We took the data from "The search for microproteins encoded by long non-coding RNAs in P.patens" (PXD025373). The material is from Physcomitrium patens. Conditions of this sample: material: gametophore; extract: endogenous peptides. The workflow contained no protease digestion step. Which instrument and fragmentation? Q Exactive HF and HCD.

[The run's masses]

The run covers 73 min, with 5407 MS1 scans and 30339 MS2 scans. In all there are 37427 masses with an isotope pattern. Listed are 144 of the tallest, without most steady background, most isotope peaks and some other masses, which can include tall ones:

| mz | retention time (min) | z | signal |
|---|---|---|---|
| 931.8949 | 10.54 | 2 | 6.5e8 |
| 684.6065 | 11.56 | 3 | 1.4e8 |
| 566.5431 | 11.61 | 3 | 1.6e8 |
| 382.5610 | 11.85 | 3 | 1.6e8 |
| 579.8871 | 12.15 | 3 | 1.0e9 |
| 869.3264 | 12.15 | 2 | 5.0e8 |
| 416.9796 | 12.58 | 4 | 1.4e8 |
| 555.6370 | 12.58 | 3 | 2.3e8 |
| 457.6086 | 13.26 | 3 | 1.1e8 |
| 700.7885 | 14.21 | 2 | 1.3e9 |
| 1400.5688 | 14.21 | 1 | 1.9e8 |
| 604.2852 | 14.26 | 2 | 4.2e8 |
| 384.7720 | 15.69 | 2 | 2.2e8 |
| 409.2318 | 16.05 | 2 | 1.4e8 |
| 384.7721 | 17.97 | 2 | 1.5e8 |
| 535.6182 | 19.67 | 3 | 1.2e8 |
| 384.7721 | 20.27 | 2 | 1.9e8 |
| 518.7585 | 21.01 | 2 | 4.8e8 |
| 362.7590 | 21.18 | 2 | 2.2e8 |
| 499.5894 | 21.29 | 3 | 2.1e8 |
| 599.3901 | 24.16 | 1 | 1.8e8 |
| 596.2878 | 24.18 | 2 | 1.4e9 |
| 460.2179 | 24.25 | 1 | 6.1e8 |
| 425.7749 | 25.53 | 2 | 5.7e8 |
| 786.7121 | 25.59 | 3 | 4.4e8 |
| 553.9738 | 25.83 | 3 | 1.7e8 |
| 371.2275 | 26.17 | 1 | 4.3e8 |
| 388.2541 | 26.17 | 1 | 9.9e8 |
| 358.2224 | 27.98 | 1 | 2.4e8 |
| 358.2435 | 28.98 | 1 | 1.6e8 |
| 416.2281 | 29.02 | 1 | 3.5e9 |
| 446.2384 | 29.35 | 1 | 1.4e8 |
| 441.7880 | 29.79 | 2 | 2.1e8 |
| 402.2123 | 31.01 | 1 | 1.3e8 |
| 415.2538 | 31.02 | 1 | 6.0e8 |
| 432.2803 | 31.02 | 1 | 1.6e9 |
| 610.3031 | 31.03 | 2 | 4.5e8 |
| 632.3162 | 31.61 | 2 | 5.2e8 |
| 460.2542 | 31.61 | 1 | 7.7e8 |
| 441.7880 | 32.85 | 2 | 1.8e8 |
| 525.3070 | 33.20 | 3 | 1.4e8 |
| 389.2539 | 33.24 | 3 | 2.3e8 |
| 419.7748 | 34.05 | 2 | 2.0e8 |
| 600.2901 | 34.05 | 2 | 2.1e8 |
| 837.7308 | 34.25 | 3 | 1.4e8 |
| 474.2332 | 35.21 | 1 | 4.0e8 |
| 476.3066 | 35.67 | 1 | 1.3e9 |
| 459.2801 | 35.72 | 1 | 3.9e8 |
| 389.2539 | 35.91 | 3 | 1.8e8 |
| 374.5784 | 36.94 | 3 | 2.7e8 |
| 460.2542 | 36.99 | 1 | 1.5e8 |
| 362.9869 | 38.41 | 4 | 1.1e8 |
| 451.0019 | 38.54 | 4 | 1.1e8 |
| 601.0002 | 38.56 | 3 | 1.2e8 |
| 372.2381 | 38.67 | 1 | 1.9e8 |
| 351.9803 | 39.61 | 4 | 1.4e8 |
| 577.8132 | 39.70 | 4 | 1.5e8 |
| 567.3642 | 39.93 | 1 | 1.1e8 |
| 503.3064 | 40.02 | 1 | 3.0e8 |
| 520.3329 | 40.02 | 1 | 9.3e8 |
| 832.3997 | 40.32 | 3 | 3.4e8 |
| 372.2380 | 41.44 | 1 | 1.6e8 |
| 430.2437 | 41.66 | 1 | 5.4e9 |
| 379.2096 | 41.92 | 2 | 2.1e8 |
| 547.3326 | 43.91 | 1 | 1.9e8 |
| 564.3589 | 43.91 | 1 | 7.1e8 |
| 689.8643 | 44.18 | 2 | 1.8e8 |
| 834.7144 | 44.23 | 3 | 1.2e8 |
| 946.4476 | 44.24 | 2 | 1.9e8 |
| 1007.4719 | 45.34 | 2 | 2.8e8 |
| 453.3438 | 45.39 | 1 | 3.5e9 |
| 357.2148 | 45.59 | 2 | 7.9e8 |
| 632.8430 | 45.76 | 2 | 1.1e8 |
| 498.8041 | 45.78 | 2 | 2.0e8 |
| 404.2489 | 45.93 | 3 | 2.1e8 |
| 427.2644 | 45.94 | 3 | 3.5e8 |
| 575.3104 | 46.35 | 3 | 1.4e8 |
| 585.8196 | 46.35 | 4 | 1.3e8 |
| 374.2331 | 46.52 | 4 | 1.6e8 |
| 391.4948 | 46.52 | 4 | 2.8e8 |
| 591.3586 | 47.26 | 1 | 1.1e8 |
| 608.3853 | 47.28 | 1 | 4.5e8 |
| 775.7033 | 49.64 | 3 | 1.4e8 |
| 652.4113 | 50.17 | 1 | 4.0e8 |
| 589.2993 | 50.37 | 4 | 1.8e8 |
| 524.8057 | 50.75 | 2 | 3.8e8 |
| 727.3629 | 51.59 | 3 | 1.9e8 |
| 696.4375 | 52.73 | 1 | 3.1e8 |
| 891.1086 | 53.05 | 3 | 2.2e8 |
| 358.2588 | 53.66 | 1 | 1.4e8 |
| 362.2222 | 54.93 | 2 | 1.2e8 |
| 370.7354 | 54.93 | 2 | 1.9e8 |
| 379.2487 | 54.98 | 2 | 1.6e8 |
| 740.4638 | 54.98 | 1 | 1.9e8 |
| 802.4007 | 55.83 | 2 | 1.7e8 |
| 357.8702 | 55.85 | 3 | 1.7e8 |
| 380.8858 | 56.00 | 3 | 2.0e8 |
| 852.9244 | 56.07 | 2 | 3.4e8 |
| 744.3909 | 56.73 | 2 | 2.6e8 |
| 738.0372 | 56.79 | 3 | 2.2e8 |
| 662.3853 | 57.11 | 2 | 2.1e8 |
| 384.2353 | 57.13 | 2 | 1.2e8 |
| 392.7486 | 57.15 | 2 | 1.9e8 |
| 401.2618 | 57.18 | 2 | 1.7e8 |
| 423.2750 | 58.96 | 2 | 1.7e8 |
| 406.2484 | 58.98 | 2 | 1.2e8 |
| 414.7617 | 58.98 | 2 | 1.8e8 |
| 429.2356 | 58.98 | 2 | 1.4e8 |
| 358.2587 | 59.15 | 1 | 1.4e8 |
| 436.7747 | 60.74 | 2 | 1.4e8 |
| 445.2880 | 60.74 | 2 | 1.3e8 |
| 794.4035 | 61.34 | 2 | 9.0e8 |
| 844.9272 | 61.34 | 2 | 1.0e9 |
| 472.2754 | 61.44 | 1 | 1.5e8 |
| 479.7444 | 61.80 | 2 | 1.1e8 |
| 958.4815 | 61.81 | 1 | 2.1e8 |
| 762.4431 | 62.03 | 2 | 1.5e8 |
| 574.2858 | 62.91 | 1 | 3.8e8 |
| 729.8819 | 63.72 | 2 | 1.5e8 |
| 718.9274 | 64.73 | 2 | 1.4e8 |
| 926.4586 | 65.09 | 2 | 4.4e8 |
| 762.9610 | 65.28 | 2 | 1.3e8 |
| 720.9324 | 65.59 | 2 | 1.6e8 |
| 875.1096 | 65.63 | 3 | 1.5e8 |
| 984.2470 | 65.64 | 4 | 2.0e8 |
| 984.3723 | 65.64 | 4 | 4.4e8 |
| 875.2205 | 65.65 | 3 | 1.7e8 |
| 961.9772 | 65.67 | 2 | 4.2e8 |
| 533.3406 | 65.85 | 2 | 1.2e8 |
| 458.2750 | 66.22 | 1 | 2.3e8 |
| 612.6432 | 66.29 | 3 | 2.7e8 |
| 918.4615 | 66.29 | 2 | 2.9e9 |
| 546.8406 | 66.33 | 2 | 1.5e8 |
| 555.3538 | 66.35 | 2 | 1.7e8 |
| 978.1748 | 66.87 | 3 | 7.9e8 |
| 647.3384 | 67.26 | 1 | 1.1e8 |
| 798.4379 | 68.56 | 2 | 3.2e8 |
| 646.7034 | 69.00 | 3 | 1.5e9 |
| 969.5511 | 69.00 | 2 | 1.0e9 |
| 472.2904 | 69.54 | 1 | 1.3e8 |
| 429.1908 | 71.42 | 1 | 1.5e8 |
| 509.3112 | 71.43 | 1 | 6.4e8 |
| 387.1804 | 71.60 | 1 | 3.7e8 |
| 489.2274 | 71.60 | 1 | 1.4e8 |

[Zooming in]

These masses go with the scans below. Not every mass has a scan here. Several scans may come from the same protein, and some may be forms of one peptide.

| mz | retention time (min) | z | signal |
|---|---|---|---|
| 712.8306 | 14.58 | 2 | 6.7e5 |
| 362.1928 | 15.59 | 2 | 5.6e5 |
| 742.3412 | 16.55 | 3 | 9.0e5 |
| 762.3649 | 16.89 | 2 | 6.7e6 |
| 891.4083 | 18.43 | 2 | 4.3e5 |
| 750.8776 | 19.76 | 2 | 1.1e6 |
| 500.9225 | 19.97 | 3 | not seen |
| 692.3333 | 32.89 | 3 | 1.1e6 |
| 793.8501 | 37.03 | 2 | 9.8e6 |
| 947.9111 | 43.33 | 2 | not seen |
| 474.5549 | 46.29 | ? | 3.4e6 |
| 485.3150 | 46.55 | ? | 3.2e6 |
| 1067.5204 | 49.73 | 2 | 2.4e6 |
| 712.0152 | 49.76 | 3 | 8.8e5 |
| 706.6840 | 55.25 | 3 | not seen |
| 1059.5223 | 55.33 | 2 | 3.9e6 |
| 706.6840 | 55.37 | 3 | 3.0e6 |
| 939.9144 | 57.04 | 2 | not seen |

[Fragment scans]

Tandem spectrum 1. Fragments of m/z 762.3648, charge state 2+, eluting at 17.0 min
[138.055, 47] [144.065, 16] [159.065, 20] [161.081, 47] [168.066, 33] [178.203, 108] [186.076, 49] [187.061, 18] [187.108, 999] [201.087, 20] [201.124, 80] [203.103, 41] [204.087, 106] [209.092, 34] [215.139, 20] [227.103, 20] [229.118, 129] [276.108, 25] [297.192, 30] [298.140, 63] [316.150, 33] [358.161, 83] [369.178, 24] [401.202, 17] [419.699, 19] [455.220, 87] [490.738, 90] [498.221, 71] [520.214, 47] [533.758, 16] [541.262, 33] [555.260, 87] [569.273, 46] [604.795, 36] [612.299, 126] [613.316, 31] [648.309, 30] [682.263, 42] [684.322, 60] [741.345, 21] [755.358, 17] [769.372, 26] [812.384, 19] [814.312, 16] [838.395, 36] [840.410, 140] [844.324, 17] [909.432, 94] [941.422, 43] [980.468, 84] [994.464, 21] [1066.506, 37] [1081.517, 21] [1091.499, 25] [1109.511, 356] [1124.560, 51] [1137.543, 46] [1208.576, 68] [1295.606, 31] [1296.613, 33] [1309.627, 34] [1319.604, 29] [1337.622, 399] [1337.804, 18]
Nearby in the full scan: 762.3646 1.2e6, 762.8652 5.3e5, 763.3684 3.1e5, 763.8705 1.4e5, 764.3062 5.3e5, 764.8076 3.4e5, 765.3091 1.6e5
Matches: {"VEPAKDEAPEAAEPA": "99%"}
From: Uncharacterized protein (LOC112277494, A9TVZ4)
Fragment annotation: 187.108 y2, 1337.622 b13, 1109.511 y11-H2O, 840.410 b8, 229.118 b2, 612.299 internal PAKDEA, 555.260 y11-H2O(2+), 201.124 a2, 498.221 internal PEAAE, 1208.576 b12, 298.140 y3-H2O, 684.322 y7, 569.273 b11(2+), 1137.543 b11, 1066.506 b10, 604.795 b12(2+), 1309.627 a13, 209.092 internal EP-H2O, 1296.613 y13 M+1, 541.262 internal PAKDE, 316.150 y3, 1295.606 y13, 648.309 y13(2+), 297.192 internal PAK, 1319.604 b13-H2O, 769.372 b7, 369.178 y4-H2O, 227.103 internal EP, 201.087 internal EA, 755.358 y8, 533.758 b10(2+)

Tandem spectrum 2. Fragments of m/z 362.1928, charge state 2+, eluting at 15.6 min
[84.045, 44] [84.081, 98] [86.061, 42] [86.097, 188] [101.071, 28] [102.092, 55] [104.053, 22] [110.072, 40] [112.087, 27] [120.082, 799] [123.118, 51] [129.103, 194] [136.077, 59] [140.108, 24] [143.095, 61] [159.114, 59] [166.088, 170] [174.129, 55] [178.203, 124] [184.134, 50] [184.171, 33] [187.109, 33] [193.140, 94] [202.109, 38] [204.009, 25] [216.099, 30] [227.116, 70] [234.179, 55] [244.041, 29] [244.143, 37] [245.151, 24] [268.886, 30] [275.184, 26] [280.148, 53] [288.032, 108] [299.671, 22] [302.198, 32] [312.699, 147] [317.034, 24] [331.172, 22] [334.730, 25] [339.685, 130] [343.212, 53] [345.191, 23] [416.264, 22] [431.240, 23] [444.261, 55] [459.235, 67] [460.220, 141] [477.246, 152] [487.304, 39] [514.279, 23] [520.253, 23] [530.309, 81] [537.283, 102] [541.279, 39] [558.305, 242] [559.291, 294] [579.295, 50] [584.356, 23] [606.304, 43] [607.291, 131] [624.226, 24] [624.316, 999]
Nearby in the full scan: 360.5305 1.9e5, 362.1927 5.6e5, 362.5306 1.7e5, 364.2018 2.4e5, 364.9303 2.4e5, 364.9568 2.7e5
Matches: unidentified

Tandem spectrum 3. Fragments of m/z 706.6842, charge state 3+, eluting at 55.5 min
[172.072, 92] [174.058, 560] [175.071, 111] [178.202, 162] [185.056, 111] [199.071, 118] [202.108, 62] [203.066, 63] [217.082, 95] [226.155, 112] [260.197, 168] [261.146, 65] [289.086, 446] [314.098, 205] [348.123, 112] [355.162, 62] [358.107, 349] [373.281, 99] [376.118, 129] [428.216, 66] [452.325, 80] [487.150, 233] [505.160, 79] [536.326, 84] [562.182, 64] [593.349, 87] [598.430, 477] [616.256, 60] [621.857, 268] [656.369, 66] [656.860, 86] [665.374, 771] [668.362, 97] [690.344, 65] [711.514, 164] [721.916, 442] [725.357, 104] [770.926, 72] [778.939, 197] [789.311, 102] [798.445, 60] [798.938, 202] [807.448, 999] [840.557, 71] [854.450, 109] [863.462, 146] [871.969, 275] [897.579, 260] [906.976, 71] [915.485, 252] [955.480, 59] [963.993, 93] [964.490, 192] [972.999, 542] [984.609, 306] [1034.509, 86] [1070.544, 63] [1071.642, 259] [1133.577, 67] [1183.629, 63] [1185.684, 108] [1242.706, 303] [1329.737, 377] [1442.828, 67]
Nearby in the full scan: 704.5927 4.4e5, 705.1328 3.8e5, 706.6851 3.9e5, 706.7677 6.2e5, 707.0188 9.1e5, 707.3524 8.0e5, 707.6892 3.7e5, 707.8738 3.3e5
Matches: {"(ac)-MDSEGNLSGNSSGELPKILK": "99%"}
From: Uncharacterized protein (LOC112276503, A0A2K1IGZ8)
Fragment annotation: 807.448 y16(2+), 665.374 y13(2+), 174.058 b1, 972.999 y19(2+), 598.430 y5, 289.086 b2, 721.916 y14(2+), 1329.737 y13, 358.107 b3-H2O, 984.609 y9, 1242.706 y12, 871.969 y17(2+), 621.857 y12(2+), 897.579 y8, 1071.642 y10, 915.485 y18(2+), 487.150 b4-H2O, 798.938 y16-NH3(2+), 778.939 y15(2+), 964.490 y19-NH3(2+), 260.197 y2, 711.514 y6, 863.462 y17-NH3(2+), 376.118 b3, 199.071 internal SE-H2O, 348.123 a3, 226.155 internal PK, 185.056 internal DS-H2O, 175.071 internal SS, 1185.684 y11, 789.311 b7, 373.281 y3, 217.082 internal SE, 963.993 y19-H2O(2+), 172.072 internal GN, 593.349 y11(2+), 656.860 y13-NH3(2+), 536.326 y10(2+), 452.325 internal LPKI, 505.160 b4, 840.557 y7, 906.976 y18-NH3(2+), 1442.828 y14, 656.369 y13-H2O(2+), 562.182 b5, 203.066 internal DS, 798.445 y16-H2O(2+)

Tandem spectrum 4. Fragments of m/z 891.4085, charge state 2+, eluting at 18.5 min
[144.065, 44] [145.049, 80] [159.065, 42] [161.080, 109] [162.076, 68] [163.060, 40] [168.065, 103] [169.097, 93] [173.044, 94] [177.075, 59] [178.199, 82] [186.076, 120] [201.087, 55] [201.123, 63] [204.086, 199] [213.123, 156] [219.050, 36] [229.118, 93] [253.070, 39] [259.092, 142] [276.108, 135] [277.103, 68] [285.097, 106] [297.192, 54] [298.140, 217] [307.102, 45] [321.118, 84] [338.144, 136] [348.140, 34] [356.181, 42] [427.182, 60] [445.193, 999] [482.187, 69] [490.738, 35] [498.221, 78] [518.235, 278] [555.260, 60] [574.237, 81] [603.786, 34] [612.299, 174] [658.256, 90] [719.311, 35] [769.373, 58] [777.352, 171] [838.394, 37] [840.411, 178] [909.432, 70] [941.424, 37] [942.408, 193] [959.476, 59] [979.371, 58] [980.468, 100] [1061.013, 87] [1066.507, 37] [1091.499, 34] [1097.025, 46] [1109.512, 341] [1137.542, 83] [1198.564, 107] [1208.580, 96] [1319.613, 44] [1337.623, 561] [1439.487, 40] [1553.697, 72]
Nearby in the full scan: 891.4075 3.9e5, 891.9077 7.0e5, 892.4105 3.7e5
Relative to scan 1, this peptide measures about 258.09 Da heavier. The peaks in common include scan 1's b2, b7, b8, b10, b11, b12 and b13. Moved by the same mass, divided by the ion's charge: that scan's y2 to 445.193 (y4 here), y3 to 574.237 (y5 here), y7 to 942.408 (y9 here), y13 to 1553.697 (y15 here), y13(2+) to 777.352 (y15(2+) here).
Matches: {"VEPAKDEAPEAAEPAEE": "99%"}
From: Uncharacterized protein (LOC112277494, A9TVZ4)
Fragment annotation: 445.193 y4, 1337.623 b13, 298.140 internal EPA, 942.408 y9, 840.411 b8, 612.299 internal PAKDEA, 777.352 y15(2+), 259.092 y2-H2O, 1208.580 b12, 229.118 b2, 169.097 internal PA, 1137.542 b11, 574.237 y5, 498.221 internal PEAAE, 1553.697 y15, 277.103 y2, 201.123 a2, 427.182 y4-H2O, 769.373 b7, 201.087 internal EA, 297.192 internal PAK, 1319.613 b13-H2O, 1066.507 b10, 348.140 y3

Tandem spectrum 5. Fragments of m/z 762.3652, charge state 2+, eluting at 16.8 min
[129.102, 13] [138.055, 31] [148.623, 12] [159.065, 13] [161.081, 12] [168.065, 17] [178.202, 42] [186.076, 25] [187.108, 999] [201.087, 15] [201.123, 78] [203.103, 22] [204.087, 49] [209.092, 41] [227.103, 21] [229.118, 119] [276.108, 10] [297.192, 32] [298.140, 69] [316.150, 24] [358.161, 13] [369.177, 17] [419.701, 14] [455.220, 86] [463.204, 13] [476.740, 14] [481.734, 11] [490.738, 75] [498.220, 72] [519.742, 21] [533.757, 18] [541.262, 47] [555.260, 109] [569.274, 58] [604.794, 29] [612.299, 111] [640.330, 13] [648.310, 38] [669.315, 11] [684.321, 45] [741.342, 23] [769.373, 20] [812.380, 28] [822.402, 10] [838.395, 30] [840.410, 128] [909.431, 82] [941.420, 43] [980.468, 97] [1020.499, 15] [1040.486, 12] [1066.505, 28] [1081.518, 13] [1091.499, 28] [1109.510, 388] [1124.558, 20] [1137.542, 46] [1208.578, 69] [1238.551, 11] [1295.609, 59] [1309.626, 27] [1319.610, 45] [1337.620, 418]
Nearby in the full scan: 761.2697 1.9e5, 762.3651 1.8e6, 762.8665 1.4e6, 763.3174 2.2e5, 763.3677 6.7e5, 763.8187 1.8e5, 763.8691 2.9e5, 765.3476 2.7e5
The same precursor as scan 1 and at about the same time. The peaks in common include that scan's b12, b12(2+), b13, y2, y3, y7, y13 and y13(2+).
Matches: {"VEPAKDEAPEAAEPA": "99%"}
From: Uncharacterized protein (LOC112277494, A9TVZ4)
Fragment annotation: 187.108 y2, 1337.620 b13, 1109.510 y11-H2O, 840.410 b8, 229.118 b2, 612.299 internal PAKDEA, 555.260 y11-H2O(2+), 201.123 a2, 498.220 internal PEAAE, 1208.578 b12, 298.140 y3-H2O, 1295.609 y13, 569.274 b11(2+), 541.262 internal PAKDE, 1137.542 b11, 1319.610 b13-H2O, 684.321 y7, 209.092 internal EP-H2O, 648.310 y13(2+), 297.192 internal PAK, 604.794 b12(2+), 1066.505 b10, 1309.626 a13, 316.150 y3, 227.103 internal EP, 769.373 b7, 533.757 b10(2+), 369.177 y4-H2O, 201.087 internal EA, 640.330 b6, 669.315 b13(2+), 822.402 b8-H2O

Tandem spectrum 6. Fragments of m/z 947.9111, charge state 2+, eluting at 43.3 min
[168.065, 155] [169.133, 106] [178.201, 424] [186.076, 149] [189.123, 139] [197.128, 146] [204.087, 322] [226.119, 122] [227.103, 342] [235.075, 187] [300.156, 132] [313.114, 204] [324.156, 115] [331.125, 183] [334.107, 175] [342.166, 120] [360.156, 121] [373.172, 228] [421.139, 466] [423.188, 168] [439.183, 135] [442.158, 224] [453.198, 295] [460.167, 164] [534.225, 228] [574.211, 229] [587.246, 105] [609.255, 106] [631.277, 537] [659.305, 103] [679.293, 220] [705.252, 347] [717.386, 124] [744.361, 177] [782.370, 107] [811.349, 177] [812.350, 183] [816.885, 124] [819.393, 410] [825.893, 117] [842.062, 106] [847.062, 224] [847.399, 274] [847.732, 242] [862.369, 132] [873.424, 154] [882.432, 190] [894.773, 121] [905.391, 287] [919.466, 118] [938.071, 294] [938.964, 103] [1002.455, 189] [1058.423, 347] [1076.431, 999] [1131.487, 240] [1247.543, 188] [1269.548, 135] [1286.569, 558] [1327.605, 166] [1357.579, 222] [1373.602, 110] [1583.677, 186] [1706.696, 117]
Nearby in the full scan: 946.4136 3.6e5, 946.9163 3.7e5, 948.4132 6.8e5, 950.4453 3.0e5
Matches: {"(ac)-SNSENMDKQPLSM(ox)ADLG": "99%"}
From: Uncharacterized protein (LOC112277494, A9TVZ4)
Fragment annotation: 1076.431 b9, 1286.569 b11, 631.277 internal PLSM(ox)AD, 421.139 internal SM(ox)AD, 819.393 y8, 1058.423 b9-H2O, 705.252 b6, 574.211 b5, 442.158 b4-H2O, 313.114 b3-H2O, 331.125 b3, 334.107 internal M(ox)AD, 460.167 b4, 189.123 y2, 1269.548 b11-NH3, 300.156 internal ADL, 1706.696 b15, 1373.602 b12, 609.255 y6, 587.246 b10(2+)

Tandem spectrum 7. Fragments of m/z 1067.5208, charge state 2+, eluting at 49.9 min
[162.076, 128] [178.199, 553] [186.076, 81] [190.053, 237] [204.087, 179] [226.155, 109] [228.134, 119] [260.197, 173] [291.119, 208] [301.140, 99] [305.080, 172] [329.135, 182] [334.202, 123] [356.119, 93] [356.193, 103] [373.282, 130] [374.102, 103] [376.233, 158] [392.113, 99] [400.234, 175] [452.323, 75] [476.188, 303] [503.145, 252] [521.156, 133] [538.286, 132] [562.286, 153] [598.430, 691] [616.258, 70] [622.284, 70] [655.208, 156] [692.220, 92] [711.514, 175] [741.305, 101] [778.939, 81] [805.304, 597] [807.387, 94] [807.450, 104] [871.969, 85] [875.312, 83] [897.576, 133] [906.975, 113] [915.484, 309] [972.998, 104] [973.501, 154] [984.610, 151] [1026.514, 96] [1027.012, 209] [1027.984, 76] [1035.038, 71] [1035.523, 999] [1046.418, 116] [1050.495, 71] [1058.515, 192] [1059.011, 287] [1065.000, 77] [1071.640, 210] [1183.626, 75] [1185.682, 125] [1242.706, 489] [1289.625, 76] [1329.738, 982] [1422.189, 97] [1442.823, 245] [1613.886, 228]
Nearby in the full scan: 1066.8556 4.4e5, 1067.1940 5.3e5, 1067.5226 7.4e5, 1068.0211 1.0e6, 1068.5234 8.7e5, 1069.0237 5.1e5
Against scan 3, the neutral mass is about 16.00 Da heavier. Shared peaks include that scan's y12, y13, y14, y15(2+), y16(2+), y17(2+), y18(2+) and y19(2+). Moved by the same mass: that scan's b1 to 190.053, b2 to 305.080, b3 to 392.113, b4 to 521.156, b7 to 805.304.
Matches: {"(ac)-M(ox)DSEGNLSGNSSGELPKILK": "99%"}
From: Uncharacterized protein (LOC112276503, A0A2K1IGZ8)
Fragment annotation: 1035.523 p-CH4SO(2+), 1329.738 y13, 598.430 y5, 805.304 b7, 1242.706 y12, 915.484 y18(2+), 1059.011 p-NH3(2+), 503.145 b4-H2O, 1442.823 y14, 190.053 b1, 1613.886 y16, 1071.640 y10, 1058.515 p-H2O(2+), 711.514 y6, 260.197 y2, 305.080 b2, 973.501 y19(2+) M+1, 984.610 y9, 897.576 y8, 521.156 b4, 373.282 y3, 1185.682 y11, 228.134 internal NL, 906.975 y18-NH3(2+), 226.155 internal PK, 807.450 y16(2+), 972.998 y19(2+), 374.102 b3-H2O, 741.305 b7-CH4SO, 392.113 b3, 692.220 b6, 871.969 y17(2+), 875.312 b8-NH3, 778.939 y15(2+), 452.323 internal LPKI

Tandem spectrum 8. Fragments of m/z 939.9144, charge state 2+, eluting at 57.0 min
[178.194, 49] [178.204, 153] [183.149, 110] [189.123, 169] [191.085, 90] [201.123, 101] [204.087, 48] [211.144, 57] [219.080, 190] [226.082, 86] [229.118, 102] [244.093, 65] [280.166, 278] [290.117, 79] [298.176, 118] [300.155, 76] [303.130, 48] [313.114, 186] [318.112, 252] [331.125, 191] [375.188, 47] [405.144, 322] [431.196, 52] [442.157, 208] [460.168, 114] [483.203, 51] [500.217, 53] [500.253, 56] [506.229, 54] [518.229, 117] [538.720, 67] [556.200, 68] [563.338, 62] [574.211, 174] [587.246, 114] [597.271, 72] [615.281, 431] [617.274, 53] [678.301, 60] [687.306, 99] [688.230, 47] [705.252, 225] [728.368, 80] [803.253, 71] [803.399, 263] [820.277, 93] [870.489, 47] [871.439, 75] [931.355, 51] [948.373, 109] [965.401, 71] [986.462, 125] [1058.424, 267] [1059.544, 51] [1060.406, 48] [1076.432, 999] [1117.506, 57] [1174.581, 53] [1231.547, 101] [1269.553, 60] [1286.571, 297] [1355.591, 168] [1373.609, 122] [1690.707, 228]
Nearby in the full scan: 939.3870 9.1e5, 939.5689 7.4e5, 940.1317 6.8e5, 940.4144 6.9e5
Relative to scan 6, this peptide measures about 15.99 Da lighter. The peaks in common include that scan's b4, b5, b6, b9, b10(2+), b11, b12 and y2. Moved by the same mass: that scan's b15 to 1690.707, y8 to 803.399.
Matches: {"(ac)-SNSENMDKQPLSMADLG": "99%"}
From: Uncharacterized protein (LOC112277494, A9TVZ4)
Fragment annotation: 1076.432 b9, 615.281 internal PLSMAD, 405.144 internal SMAD, 1286.571 b11, 280.166 internal PLS-H2O, 1058.424 b9-H2O, 803.399 y8, 318.112 internal MAD, 1690.707 b15, 705.252 b6, 442.157 b4-H2O, 331.125 b3, 219.080 internal SM, 313.114 b3-H2O, 574.211 b5, 189.123 y2, 1355.591 b12-H2O, 1373.609 b12, 298.176 internal PLS, 587.246 b10(2+), 460.168 b4, 183.149 internal PL-CO, 948.373 b8, 229.118 internal DL, 201.123 internal LS, 687.306 b12(2+), 820.277 b7, 191.085 internal SM-CO, 226.082 b2-H2O, 290.117 internal SMA, 300.155 internal ADL, 803.253 b7-NH3, 556.200 b5-H2O, 538.720 b9(2+), 244.093 b2, 678.301 b12-H2O(2+), 1269.553 b11-NH3, 211.144 internal PL, 500.253 internal PLSMA, 506.229 y5, 1174.581 y11, 431.196 internal MADL, 1059.544 y10, 931.355 b8-NH3, 303.130 a3, 688.230 b6-NH3, 375.188 y4

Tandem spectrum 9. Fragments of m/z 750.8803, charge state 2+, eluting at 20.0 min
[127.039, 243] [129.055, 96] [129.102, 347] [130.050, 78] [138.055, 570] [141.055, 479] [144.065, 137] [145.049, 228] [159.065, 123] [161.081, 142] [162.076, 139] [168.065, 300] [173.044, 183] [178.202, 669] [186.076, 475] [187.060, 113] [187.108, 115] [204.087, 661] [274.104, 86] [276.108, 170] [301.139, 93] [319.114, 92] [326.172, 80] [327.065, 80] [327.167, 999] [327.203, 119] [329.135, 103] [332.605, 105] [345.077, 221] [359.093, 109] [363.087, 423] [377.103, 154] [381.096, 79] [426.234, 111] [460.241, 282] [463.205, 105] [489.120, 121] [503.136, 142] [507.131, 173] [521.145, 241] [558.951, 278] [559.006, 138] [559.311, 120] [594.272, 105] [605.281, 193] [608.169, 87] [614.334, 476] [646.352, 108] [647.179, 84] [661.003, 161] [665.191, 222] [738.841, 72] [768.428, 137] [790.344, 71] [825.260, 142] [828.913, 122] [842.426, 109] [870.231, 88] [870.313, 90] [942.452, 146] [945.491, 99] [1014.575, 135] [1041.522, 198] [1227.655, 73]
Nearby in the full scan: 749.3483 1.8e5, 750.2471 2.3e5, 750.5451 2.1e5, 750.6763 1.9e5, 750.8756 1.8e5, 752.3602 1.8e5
Matches: {"TGDPGKTGLDVPTKD": "90%"}
From: Ubiquitin carboxyl-terminal hydrolase (LOC112284947, A0A2K1KB26)
Fragment annotation: 614.334 y12(2+), 460.241 y4, 1041.522 b11, 942.452 b10, 559.311 y5, 945.491 y9, 274.104 b3, 1227.655 y12

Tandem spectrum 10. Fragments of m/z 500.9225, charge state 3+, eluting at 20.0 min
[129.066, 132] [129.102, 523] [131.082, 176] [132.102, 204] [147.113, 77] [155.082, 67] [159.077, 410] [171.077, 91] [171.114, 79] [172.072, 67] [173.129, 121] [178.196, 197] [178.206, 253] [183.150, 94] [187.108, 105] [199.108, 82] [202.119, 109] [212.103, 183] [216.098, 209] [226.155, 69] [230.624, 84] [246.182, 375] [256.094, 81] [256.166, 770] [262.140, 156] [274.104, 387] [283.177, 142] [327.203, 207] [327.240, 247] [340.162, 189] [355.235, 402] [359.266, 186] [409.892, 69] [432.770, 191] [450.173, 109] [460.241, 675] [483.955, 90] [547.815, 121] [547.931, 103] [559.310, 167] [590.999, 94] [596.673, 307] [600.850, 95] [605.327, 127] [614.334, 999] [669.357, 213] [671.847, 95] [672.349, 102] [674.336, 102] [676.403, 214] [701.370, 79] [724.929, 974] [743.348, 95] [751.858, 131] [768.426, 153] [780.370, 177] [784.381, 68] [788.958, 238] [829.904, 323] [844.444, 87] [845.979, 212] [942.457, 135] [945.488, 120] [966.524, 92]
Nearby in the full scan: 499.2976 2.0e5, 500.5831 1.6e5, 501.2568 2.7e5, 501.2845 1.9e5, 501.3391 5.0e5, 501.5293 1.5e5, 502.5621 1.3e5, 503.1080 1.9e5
Same neutral mass as scan 9, at another charge and at about the same time. The peaks in common include scan 9's b3, b10, y4, y5, y9 and y12(2+).
Matches: {"TGDPGKTGLDVPTKD": "99%"}
From: Ubiquitin carboxyl-terminal hydrolase (LOC112284947, A0A2K1KB26)
Fragment annotation: 614.334 y12(2+), 460.241 y4, 159.077 b2, 274.104 b3, 327.203 internal PTK, 131.082 a2, 559.310 y5, 262.140 y2, 283.177 internal PGK, 942.457 b10, 605.327 y12-H2O(2+), 945.488 y9, 672.349 y13(2+) M+1, 674.336 y6, 671.847 y13(2+), 844.444 y8, 230.624 y4(2+), 256.094 b3-H2O, 409.892 y12(3+)

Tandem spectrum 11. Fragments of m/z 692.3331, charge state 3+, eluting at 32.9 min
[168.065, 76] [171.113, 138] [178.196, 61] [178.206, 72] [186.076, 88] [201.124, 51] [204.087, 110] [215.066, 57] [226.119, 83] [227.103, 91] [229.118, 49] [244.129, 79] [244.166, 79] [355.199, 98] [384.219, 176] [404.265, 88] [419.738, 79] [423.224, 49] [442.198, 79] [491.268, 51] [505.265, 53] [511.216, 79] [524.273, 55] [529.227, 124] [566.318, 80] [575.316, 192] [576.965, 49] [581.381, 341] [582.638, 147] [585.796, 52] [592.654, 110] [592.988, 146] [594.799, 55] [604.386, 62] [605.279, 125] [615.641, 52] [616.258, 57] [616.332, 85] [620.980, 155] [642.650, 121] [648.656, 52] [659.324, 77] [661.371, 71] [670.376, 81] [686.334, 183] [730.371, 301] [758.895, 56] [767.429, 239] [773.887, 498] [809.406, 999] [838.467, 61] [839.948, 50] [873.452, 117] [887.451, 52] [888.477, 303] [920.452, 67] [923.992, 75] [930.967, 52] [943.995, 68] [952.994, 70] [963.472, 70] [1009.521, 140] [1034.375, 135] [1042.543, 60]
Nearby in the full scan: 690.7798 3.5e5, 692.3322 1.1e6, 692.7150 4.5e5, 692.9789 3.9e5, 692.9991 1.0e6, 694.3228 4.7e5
Matches: {"(ac)-GDDKASPSRQAGSDRELLM": "99%"}
From: COV1-like protein (LOC112287907, A9S686)
Fragment annotation: 809.406 y15(2+), 773.887 y14(2+), 730.371 y13(2+), 686.334 p-H2O(3+), 620.980 y17(3+), 582.638 y16(3+), 529.227 b5, 873.452 y16(2+), 511.216 b5-H2O, 659.324 y18(3+), 661.371 y5, 963.472 b18(2+), 920.452 y8, 215.066 b2, 616.258 b6, 505.265 y4, 930.967 y17(2+)

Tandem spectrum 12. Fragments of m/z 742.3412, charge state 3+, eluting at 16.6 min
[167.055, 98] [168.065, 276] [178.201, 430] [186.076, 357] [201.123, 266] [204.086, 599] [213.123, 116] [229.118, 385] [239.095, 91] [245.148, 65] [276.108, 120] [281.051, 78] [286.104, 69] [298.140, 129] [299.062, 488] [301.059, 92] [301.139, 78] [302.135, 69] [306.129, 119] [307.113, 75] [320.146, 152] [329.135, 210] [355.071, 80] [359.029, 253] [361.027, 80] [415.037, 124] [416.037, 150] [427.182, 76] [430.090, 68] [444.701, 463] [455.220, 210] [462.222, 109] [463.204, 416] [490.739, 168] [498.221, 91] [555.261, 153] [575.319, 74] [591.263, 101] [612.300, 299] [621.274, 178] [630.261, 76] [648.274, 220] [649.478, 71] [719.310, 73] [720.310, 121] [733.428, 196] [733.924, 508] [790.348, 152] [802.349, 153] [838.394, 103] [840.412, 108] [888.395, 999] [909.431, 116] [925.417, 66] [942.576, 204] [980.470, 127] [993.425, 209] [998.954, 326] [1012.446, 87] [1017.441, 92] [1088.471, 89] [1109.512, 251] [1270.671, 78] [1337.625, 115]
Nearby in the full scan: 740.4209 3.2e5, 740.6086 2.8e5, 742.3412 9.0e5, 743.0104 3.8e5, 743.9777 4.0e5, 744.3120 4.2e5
Relative to scan 4, the neutral mass is about 443.20 Da heavier. Recurring here: scan 4's b2, b8 and b13. Moved by the same mass, divided by the ion's charge: that scan's y2 to 720.310 (y6 here), y4 to 888.395 (y8 here), y5 to 1017.441 (y9 here), y15(2+) to 998.954 (y19(2+) here).
Matches: {"VEPAKDEAPEAAEPAEEGKEE": "90%"}
From: Uncharacterized protein (LOC112277494, A9TVZ4)
Fragment annotation: 888.395 y8, 444.701 y8(2+), 229.118 b2, 998.954 y19(2+), 612.300 internal PAKDEA, 201.123 a2, 298.140 internal EPA, 720.310 y6, 1337.625 b13, 462.222 y4, 840.412 b8, 591.263 y5, 1017.441 y9, 498.221 internal PEAAE, 1088.471 y10, 427.182 internal EAPE

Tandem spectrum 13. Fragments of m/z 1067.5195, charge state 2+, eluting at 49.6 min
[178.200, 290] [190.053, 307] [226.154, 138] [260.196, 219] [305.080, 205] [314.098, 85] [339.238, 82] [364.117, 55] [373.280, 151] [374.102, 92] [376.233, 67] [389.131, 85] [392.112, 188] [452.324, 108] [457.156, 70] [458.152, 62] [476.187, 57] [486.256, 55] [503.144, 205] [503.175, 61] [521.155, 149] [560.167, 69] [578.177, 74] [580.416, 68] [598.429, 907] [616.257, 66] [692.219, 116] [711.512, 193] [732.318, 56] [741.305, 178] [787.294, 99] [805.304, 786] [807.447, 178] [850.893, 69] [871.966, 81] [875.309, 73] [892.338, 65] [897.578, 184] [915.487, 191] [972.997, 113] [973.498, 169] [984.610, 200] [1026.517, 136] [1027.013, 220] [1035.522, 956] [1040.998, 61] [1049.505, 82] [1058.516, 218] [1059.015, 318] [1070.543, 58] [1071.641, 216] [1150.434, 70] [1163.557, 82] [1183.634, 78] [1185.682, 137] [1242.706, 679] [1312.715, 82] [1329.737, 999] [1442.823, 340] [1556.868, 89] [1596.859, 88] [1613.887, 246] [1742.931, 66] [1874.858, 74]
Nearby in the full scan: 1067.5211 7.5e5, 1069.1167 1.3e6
Same precursor as scan 7 and at about the same time. Shared peaks include scan 7's y12, y13, y14, y16, y16(2+), y17(2+), y18(2+) and y19(2+).
Matches: {"(ac)-M(ox)DSEGNLSGNSSGELPKILK": "99%"}
From: Uncharacterized protein (LOC112276503, A0A2K1IGZ8)
Fragment annotation: 1329.737 y13, 1035.522 p-CH4SO(2+), 598.429 y5, 805.304 b7, 1242.706 y12, 1442.823 y14, 1059.015 p-NH3(2+), 190.053 b1, 1613.887 y16, 260.196 y2, 1058.516 p-H2O(2+), 1071.641 y10, 305.080 b2, 503.144 b4-H2O, 984.610 y9, 711.512 y6, 915.487 y18(2+), 392.112 b3, 897.578 y8, 807.447 y16(2+), 741.305 b7-CH4SO, 973.498 y19(2+) M+1, 373.280 y3, 521.155 b4, 226.154 internal PK, 1185.682 y11, 692.219 b6, 972.997 y19(2+), 452.324 internal LPKI, 787.294 b7-H2O, 374.102 b3-H2O, 1556.868 y15, 1596.859 y16-NH3, 389.131 internal DSEG, 1312.715 y13-NH3, 339.238 internal LPK, 871.966 y17(2+), 1874.858 b18, 578.177 b5, 875.309 b8-NH3, 1150.434 b11, 457.156 b4-CH4SO, 560.167 b5-H2O, 1742.931 y17, 892.338 b8, 364.117 a3

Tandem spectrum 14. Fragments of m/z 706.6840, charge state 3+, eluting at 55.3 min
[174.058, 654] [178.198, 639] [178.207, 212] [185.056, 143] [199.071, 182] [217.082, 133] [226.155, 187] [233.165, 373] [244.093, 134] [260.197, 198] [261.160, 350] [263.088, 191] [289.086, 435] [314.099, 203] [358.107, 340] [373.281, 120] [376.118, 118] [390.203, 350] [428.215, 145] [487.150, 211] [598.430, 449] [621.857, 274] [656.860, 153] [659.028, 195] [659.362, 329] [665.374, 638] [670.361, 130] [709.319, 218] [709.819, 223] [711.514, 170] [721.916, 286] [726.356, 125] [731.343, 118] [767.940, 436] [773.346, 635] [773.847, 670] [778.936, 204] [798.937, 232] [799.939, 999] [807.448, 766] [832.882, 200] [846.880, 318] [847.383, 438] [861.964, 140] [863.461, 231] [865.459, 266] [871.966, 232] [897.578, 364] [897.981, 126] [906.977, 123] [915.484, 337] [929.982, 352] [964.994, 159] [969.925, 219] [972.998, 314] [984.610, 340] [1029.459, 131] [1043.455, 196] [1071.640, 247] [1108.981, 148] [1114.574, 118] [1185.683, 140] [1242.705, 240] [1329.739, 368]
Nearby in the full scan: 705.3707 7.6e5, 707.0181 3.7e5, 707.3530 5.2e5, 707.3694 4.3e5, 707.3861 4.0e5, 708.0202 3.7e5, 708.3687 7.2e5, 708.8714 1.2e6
The same precursor as scan 3 and at about the same time. Shared peaks include scan 3's y13, y13(2+), y14(2+), y15(2+), y16(2+), y17(2+), y18(2+) and y19(2+).
Matches: {"(ac)-MDSEGNLSGNSSGELPKILK": "99%"}
From: Uncharacterized protein (LOC112276503, A0A2K1IGZ8)
Fragment annotation: 807.448 y16(2+), 174.058 b1, 665.374 y13(2+), 598.430 y5, 289.086 b2, 1329.739 y13, 897.578 y8, 984.610 y9, 358.107 b3-H2O, 915.484 y18(2+), 972.998 y19(2+), 721.916 y14(2+), 621.857 y12(2+), 1071.640 y10, 1242.705 y12, 871.966 y17(2+), 798.937 y16-NH3(2+), 863.461 y17-NH3(2+), 487.150 b4-H2O, 778.936 y15(2+), 260.197 y2, 226.155 internal PK, 199.071 internal SE-H2O, 711.514 y6, 656.860 y13-NH3(2+), 1185.683 y11, 217.082 internal SE, 906.977 y18-NH3(2+), 373.281 y3, 376.118 b3

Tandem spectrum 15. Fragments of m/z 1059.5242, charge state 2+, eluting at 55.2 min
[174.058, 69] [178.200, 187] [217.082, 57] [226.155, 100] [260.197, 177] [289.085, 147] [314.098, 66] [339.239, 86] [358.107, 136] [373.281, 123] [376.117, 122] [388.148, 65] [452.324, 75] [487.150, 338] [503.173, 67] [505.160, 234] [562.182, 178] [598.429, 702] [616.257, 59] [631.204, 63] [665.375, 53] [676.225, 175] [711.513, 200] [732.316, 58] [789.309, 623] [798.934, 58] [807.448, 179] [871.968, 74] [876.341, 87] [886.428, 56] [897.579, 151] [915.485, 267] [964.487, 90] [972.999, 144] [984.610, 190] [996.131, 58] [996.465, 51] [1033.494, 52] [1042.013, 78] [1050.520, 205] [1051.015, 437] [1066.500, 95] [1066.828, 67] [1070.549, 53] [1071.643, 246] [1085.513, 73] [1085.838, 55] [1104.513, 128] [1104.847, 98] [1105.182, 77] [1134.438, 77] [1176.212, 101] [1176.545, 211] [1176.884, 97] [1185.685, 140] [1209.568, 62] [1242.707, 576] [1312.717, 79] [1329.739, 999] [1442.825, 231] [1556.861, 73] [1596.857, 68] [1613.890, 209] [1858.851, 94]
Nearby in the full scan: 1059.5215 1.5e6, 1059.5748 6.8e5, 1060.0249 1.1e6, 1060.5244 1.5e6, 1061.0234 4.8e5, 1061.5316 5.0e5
The same neutral mass as scan 3, at another charge and at about the same time. Recurring here: that scan's y12, y13, y13(2+), y14, y16(2+), y17(2+), y18(2+) and y19(2+).
Matches: {"(ac)-MDSEGNLSGNSSGELPKILK": "99%"}
From: Uncharacterized protein (LOC112276503, A0A2K1IGZ8)
Fragment annotation: 1329.739 y13, 598.429 y5, 789.309 b7, 1242.707 y12, 1051.015 p-NH3(2+), 487.150 b4-H2O, 915.485 y18(2+), 1071.643 y10, 505.160 b4, 1442.825 y14, 1613.890 y16, 1050.520 p-H2O(2+), 711.513 y6, 984.610 y9, 807.448 y16(2+), 562.182 b5, 260.197 y2, 676.225 b6, 897.579 y8, 289.085 b2, 972.999 y19(2+), 1185.685 y11, 358.107 b3-H2O, 373.281 y3, 376.117 b3, 226.155 internal PK, 1858.851 b18, 964.487 y19-NH3(2+), 876.341 b8, 339.239 internal LPK, 1312.717 y13-NH3, 1134.438 b11, 452.324 internal LPKI, 871.968 y17(2+), 1556.861 y15, 174.058 b1, 1596.857 y16-NH3, 388.148 internal SEGN, 798.934 y16-NH3(2+), 217.082 internal SE, 665.375 y13(2+)

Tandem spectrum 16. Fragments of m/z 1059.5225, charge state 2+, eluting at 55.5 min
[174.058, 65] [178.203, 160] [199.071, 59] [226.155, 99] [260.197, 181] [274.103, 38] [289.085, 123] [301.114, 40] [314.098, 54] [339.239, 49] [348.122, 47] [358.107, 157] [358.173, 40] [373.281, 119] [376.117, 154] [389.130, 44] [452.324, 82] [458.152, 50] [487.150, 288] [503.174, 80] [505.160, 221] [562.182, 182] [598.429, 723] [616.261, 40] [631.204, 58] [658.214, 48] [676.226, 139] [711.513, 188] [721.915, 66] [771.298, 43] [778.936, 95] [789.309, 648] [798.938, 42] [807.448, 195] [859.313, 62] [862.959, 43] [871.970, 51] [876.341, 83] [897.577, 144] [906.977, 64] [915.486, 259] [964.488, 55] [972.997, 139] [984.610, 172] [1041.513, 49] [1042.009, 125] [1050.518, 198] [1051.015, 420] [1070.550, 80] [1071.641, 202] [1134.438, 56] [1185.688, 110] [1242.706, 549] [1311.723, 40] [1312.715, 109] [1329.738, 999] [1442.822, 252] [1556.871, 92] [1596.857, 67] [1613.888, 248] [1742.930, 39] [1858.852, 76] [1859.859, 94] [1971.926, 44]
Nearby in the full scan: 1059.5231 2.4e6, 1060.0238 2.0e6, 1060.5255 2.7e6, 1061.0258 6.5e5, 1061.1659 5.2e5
The same neutral mass as scan 14, at another charge and at about the same time. Recurring here: that scan's y12, y13, y14(2+), y15(2+), y16(2+), y17(2+), y18(2+) and y19(2+).
Matches: {"(ac)-MDSEGNLSGNSSGELPKILK": "99%"}
From: Uncharacterized protein (LOC112276503, A0A2K1IGZ8)
Fragment annotation: 1329.738 y13, 598.429 y5, 789.309 b7, 1242.706 y12, 1051.015 p-NH3(2+), 487.150 b4-H2O, 915.486 y18(2+), 1442.822 y14, 1613.888 y16, 505.160 b4, 1071.641 y10, 1050.518 p-H2O(2+), 807.448 y16(2+), 711.513 y6, 562.182 b5, 260.197 y2, 984.610 y9, 358.107 b3-H2O, 376.117 b3, 897.577 y8, 676.226 b6, 972.997 y19(2+), 289.085 b2, 373.281 y3, 1185.688 y11, 1312.715 y13-NH3, 226.155 internal PK, 778.936 y15(2+), 1859.859 b18 M+1, 1556.871 y15, 876.341 b8, 452.324 internal LPKI, 1858.852 b18, 1596.857 y16-NH3, 721.915 y14(2+), 174.058 b1, 906.977 y18-NH3(2+), 859.313 b8-NH3, 1134.438 b11, 964.488 y19-NH3(2+), 871.970 y17(2+), 339.239 internal LPK, 658.214 b6-H2O, 348.122 a3, 389.130 internal DSEG, 1971.926 b19, 771.298 b7-H2O, 862.959 y17-H2O(2+), 798.938 y16-NH3(2+), 301.114 internal EGN, 1311.723 y13-H2O, 1742.930 y17, 274.103 internal SEG

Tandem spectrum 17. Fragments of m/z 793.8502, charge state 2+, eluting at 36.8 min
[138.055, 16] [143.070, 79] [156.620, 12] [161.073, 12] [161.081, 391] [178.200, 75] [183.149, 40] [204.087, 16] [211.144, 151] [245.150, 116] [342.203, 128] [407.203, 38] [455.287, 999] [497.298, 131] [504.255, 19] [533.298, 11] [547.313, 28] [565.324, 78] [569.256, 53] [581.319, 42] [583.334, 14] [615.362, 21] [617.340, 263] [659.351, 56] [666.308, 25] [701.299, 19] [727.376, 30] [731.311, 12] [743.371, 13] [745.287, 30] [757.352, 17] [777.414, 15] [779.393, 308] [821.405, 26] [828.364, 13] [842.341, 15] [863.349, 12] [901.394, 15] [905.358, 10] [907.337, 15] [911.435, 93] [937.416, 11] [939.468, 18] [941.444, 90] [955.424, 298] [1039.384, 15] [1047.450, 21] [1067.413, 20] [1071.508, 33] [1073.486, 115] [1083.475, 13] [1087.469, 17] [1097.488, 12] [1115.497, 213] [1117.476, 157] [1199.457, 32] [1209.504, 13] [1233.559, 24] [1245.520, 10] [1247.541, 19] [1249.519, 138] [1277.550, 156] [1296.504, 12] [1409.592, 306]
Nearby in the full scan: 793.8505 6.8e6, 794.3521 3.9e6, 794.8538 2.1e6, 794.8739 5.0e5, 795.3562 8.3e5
Matches: not identified

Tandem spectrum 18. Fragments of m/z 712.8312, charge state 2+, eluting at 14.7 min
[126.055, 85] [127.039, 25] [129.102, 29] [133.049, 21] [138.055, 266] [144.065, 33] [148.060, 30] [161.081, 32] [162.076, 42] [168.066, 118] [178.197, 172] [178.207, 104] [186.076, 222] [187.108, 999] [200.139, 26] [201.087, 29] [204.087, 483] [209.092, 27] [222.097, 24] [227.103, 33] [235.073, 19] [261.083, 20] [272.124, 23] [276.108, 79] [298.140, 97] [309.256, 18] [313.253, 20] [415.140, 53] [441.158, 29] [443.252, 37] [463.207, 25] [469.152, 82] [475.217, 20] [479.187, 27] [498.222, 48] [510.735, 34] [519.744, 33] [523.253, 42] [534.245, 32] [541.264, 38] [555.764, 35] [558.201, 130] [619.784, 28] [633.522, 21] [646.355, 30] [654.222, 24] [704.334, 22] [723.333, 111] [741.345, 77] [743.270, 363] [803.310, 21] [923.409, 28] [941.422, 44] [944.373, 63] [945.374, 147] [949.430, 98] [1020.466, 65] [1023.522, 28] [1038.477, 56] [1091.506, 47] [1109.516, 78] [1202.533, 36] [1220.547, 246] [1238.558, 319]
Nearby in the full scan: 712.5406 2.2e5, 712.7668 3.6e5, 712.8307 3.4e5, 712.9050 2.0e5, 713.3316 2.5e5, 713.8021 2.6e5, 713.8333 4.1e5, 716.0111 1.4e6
Against scan 1, the neutral mass is about 99.07 Da lighter. The peaks in common include scan 1's y2. Shifted by that mass, divided by the ion's charge: that scan's b8 to 741.345 (b7 here), b11 to 1038.477 (b10 here), b11(2+) to 519.744 (b10(2+) here), b12 to 1109.516 (b11 here), b13 to 1238.558 (b12 here).
Matches: {"EPAKDEAPEAAEPA": "98%"}
From: Uncharacterized protein (LOC112277494, A9TVZ4)
Fragment annotation: 187.108 y2, 1238.558 b12, 1220.547 b12-H2O, 723.333 b7-H2O, 949.430 b9-H2O, 298.140 b3, 1109.516 b11, 741.345 b7, 1020.466 b10-H2O, 1038.477 b10, 498.222 internal PEAAE, 1091.506 b11-H2O, 523.253 b5-H2O, 541.264 b5, 510.735 b10-H2O(2+), 519.744 b10(2+), 227.103 b2, 201.087 internal EA, 619.784 b12(2+), 209.092 b2-H2O, 200.139 internal AK, 272.124 internal EAA, 475.217 b9-H2O(2+)

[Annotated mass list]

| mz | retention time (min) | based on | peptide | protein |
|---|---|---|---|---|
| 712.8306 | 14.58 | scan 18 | EPAKDEAPEAAEPA | Uncharacterized protein (A9TVZ4) |
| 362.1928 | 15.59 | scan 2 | no label | - |
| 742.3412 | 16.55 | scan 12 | VEPAKDEAPEAAEPAEEGKEE | Uncharacterized protein (A9TVZ4) |
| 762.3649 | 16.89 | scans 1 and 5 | VEPAKDEAPEAAEPA | Uncharacterized protein (A9TVZ4) |
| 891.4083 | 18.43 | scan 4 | VEPAKDEAPEAAEPAEE | Uncharacterized protein (A9TVZ4) |
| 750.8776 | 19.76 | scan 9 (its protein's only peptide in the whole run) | TGDPGKTGLDVPTKD | Ubiquitin carboxyl-terminal hydrolase (A0A2K1KB26) (rests on one peptide) |
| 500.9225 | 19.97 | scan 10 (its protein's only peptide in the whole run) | TGDPGKTGLDVPTKD | Ubiquitin carboxyl-terminal hydrolase (A0A2K1KB26) (rests on one peptide) |
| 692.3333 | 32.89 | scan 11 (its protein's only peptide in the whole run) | (ac)-GDDKASPSRQAGSDRELLM | COV1-like protein (A9S686) (rests on one peptide) |
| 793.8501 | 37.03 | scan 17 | no label | - |
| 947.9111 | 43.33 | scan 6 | (ac)-SNSENMDKQPLSM(ox)ADLG | Uncharacterized protein (A9TVZ4) |
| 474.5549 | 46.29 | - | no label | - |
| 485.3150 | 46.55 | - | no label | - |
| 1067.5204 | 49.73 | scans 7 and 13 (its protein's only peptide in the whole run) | (ac)-M(ox)DSEGNLSGNSSGELPKILK | Uncharacterized protein (A0A2K1IGZ8) (rests on one peptide) |
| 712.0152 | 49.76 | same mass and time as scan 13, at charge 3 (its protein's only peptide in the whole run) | (ac)-M(ox)DSEGNLSGNSSGELPKILK | Uncharacterized protein (A0A2K1IGZ8) (rests on one peptide) |
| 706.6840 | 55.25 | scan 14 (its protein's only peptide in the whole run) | (ac)-MDSEGNLSGNSSGELPKILK | Uncharacterized protein (A0A2K1IGZ8) (rests on one peptide) |
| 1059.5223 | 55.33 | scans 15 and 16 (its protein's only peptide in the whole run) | (ac)-MDSEGNLSGNSSGELPKILK | Uncharacterized protein (A0A2K1IGZ8) (rests on one peptide) |
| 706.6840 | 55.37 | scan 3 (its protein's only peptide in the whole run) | (ac)-MDSEGNLSGNSSGELPKILK | Uncharacterized protein (A0A2K1IGZ8) (rests on one peptide) |
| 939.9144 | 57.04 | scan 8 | (ac)-SNSENMDKQPLSMADLG | Uncharacterized protein (A9TVZ4) |

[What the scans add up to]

- Scans 1, 4, 5, 6, 8, 12 and 18: 5 peptides of Uncharacterized protein (LOC112277494, A9TVZ4). These scans cover residues 2-18 and 115-135 of its 393 residues.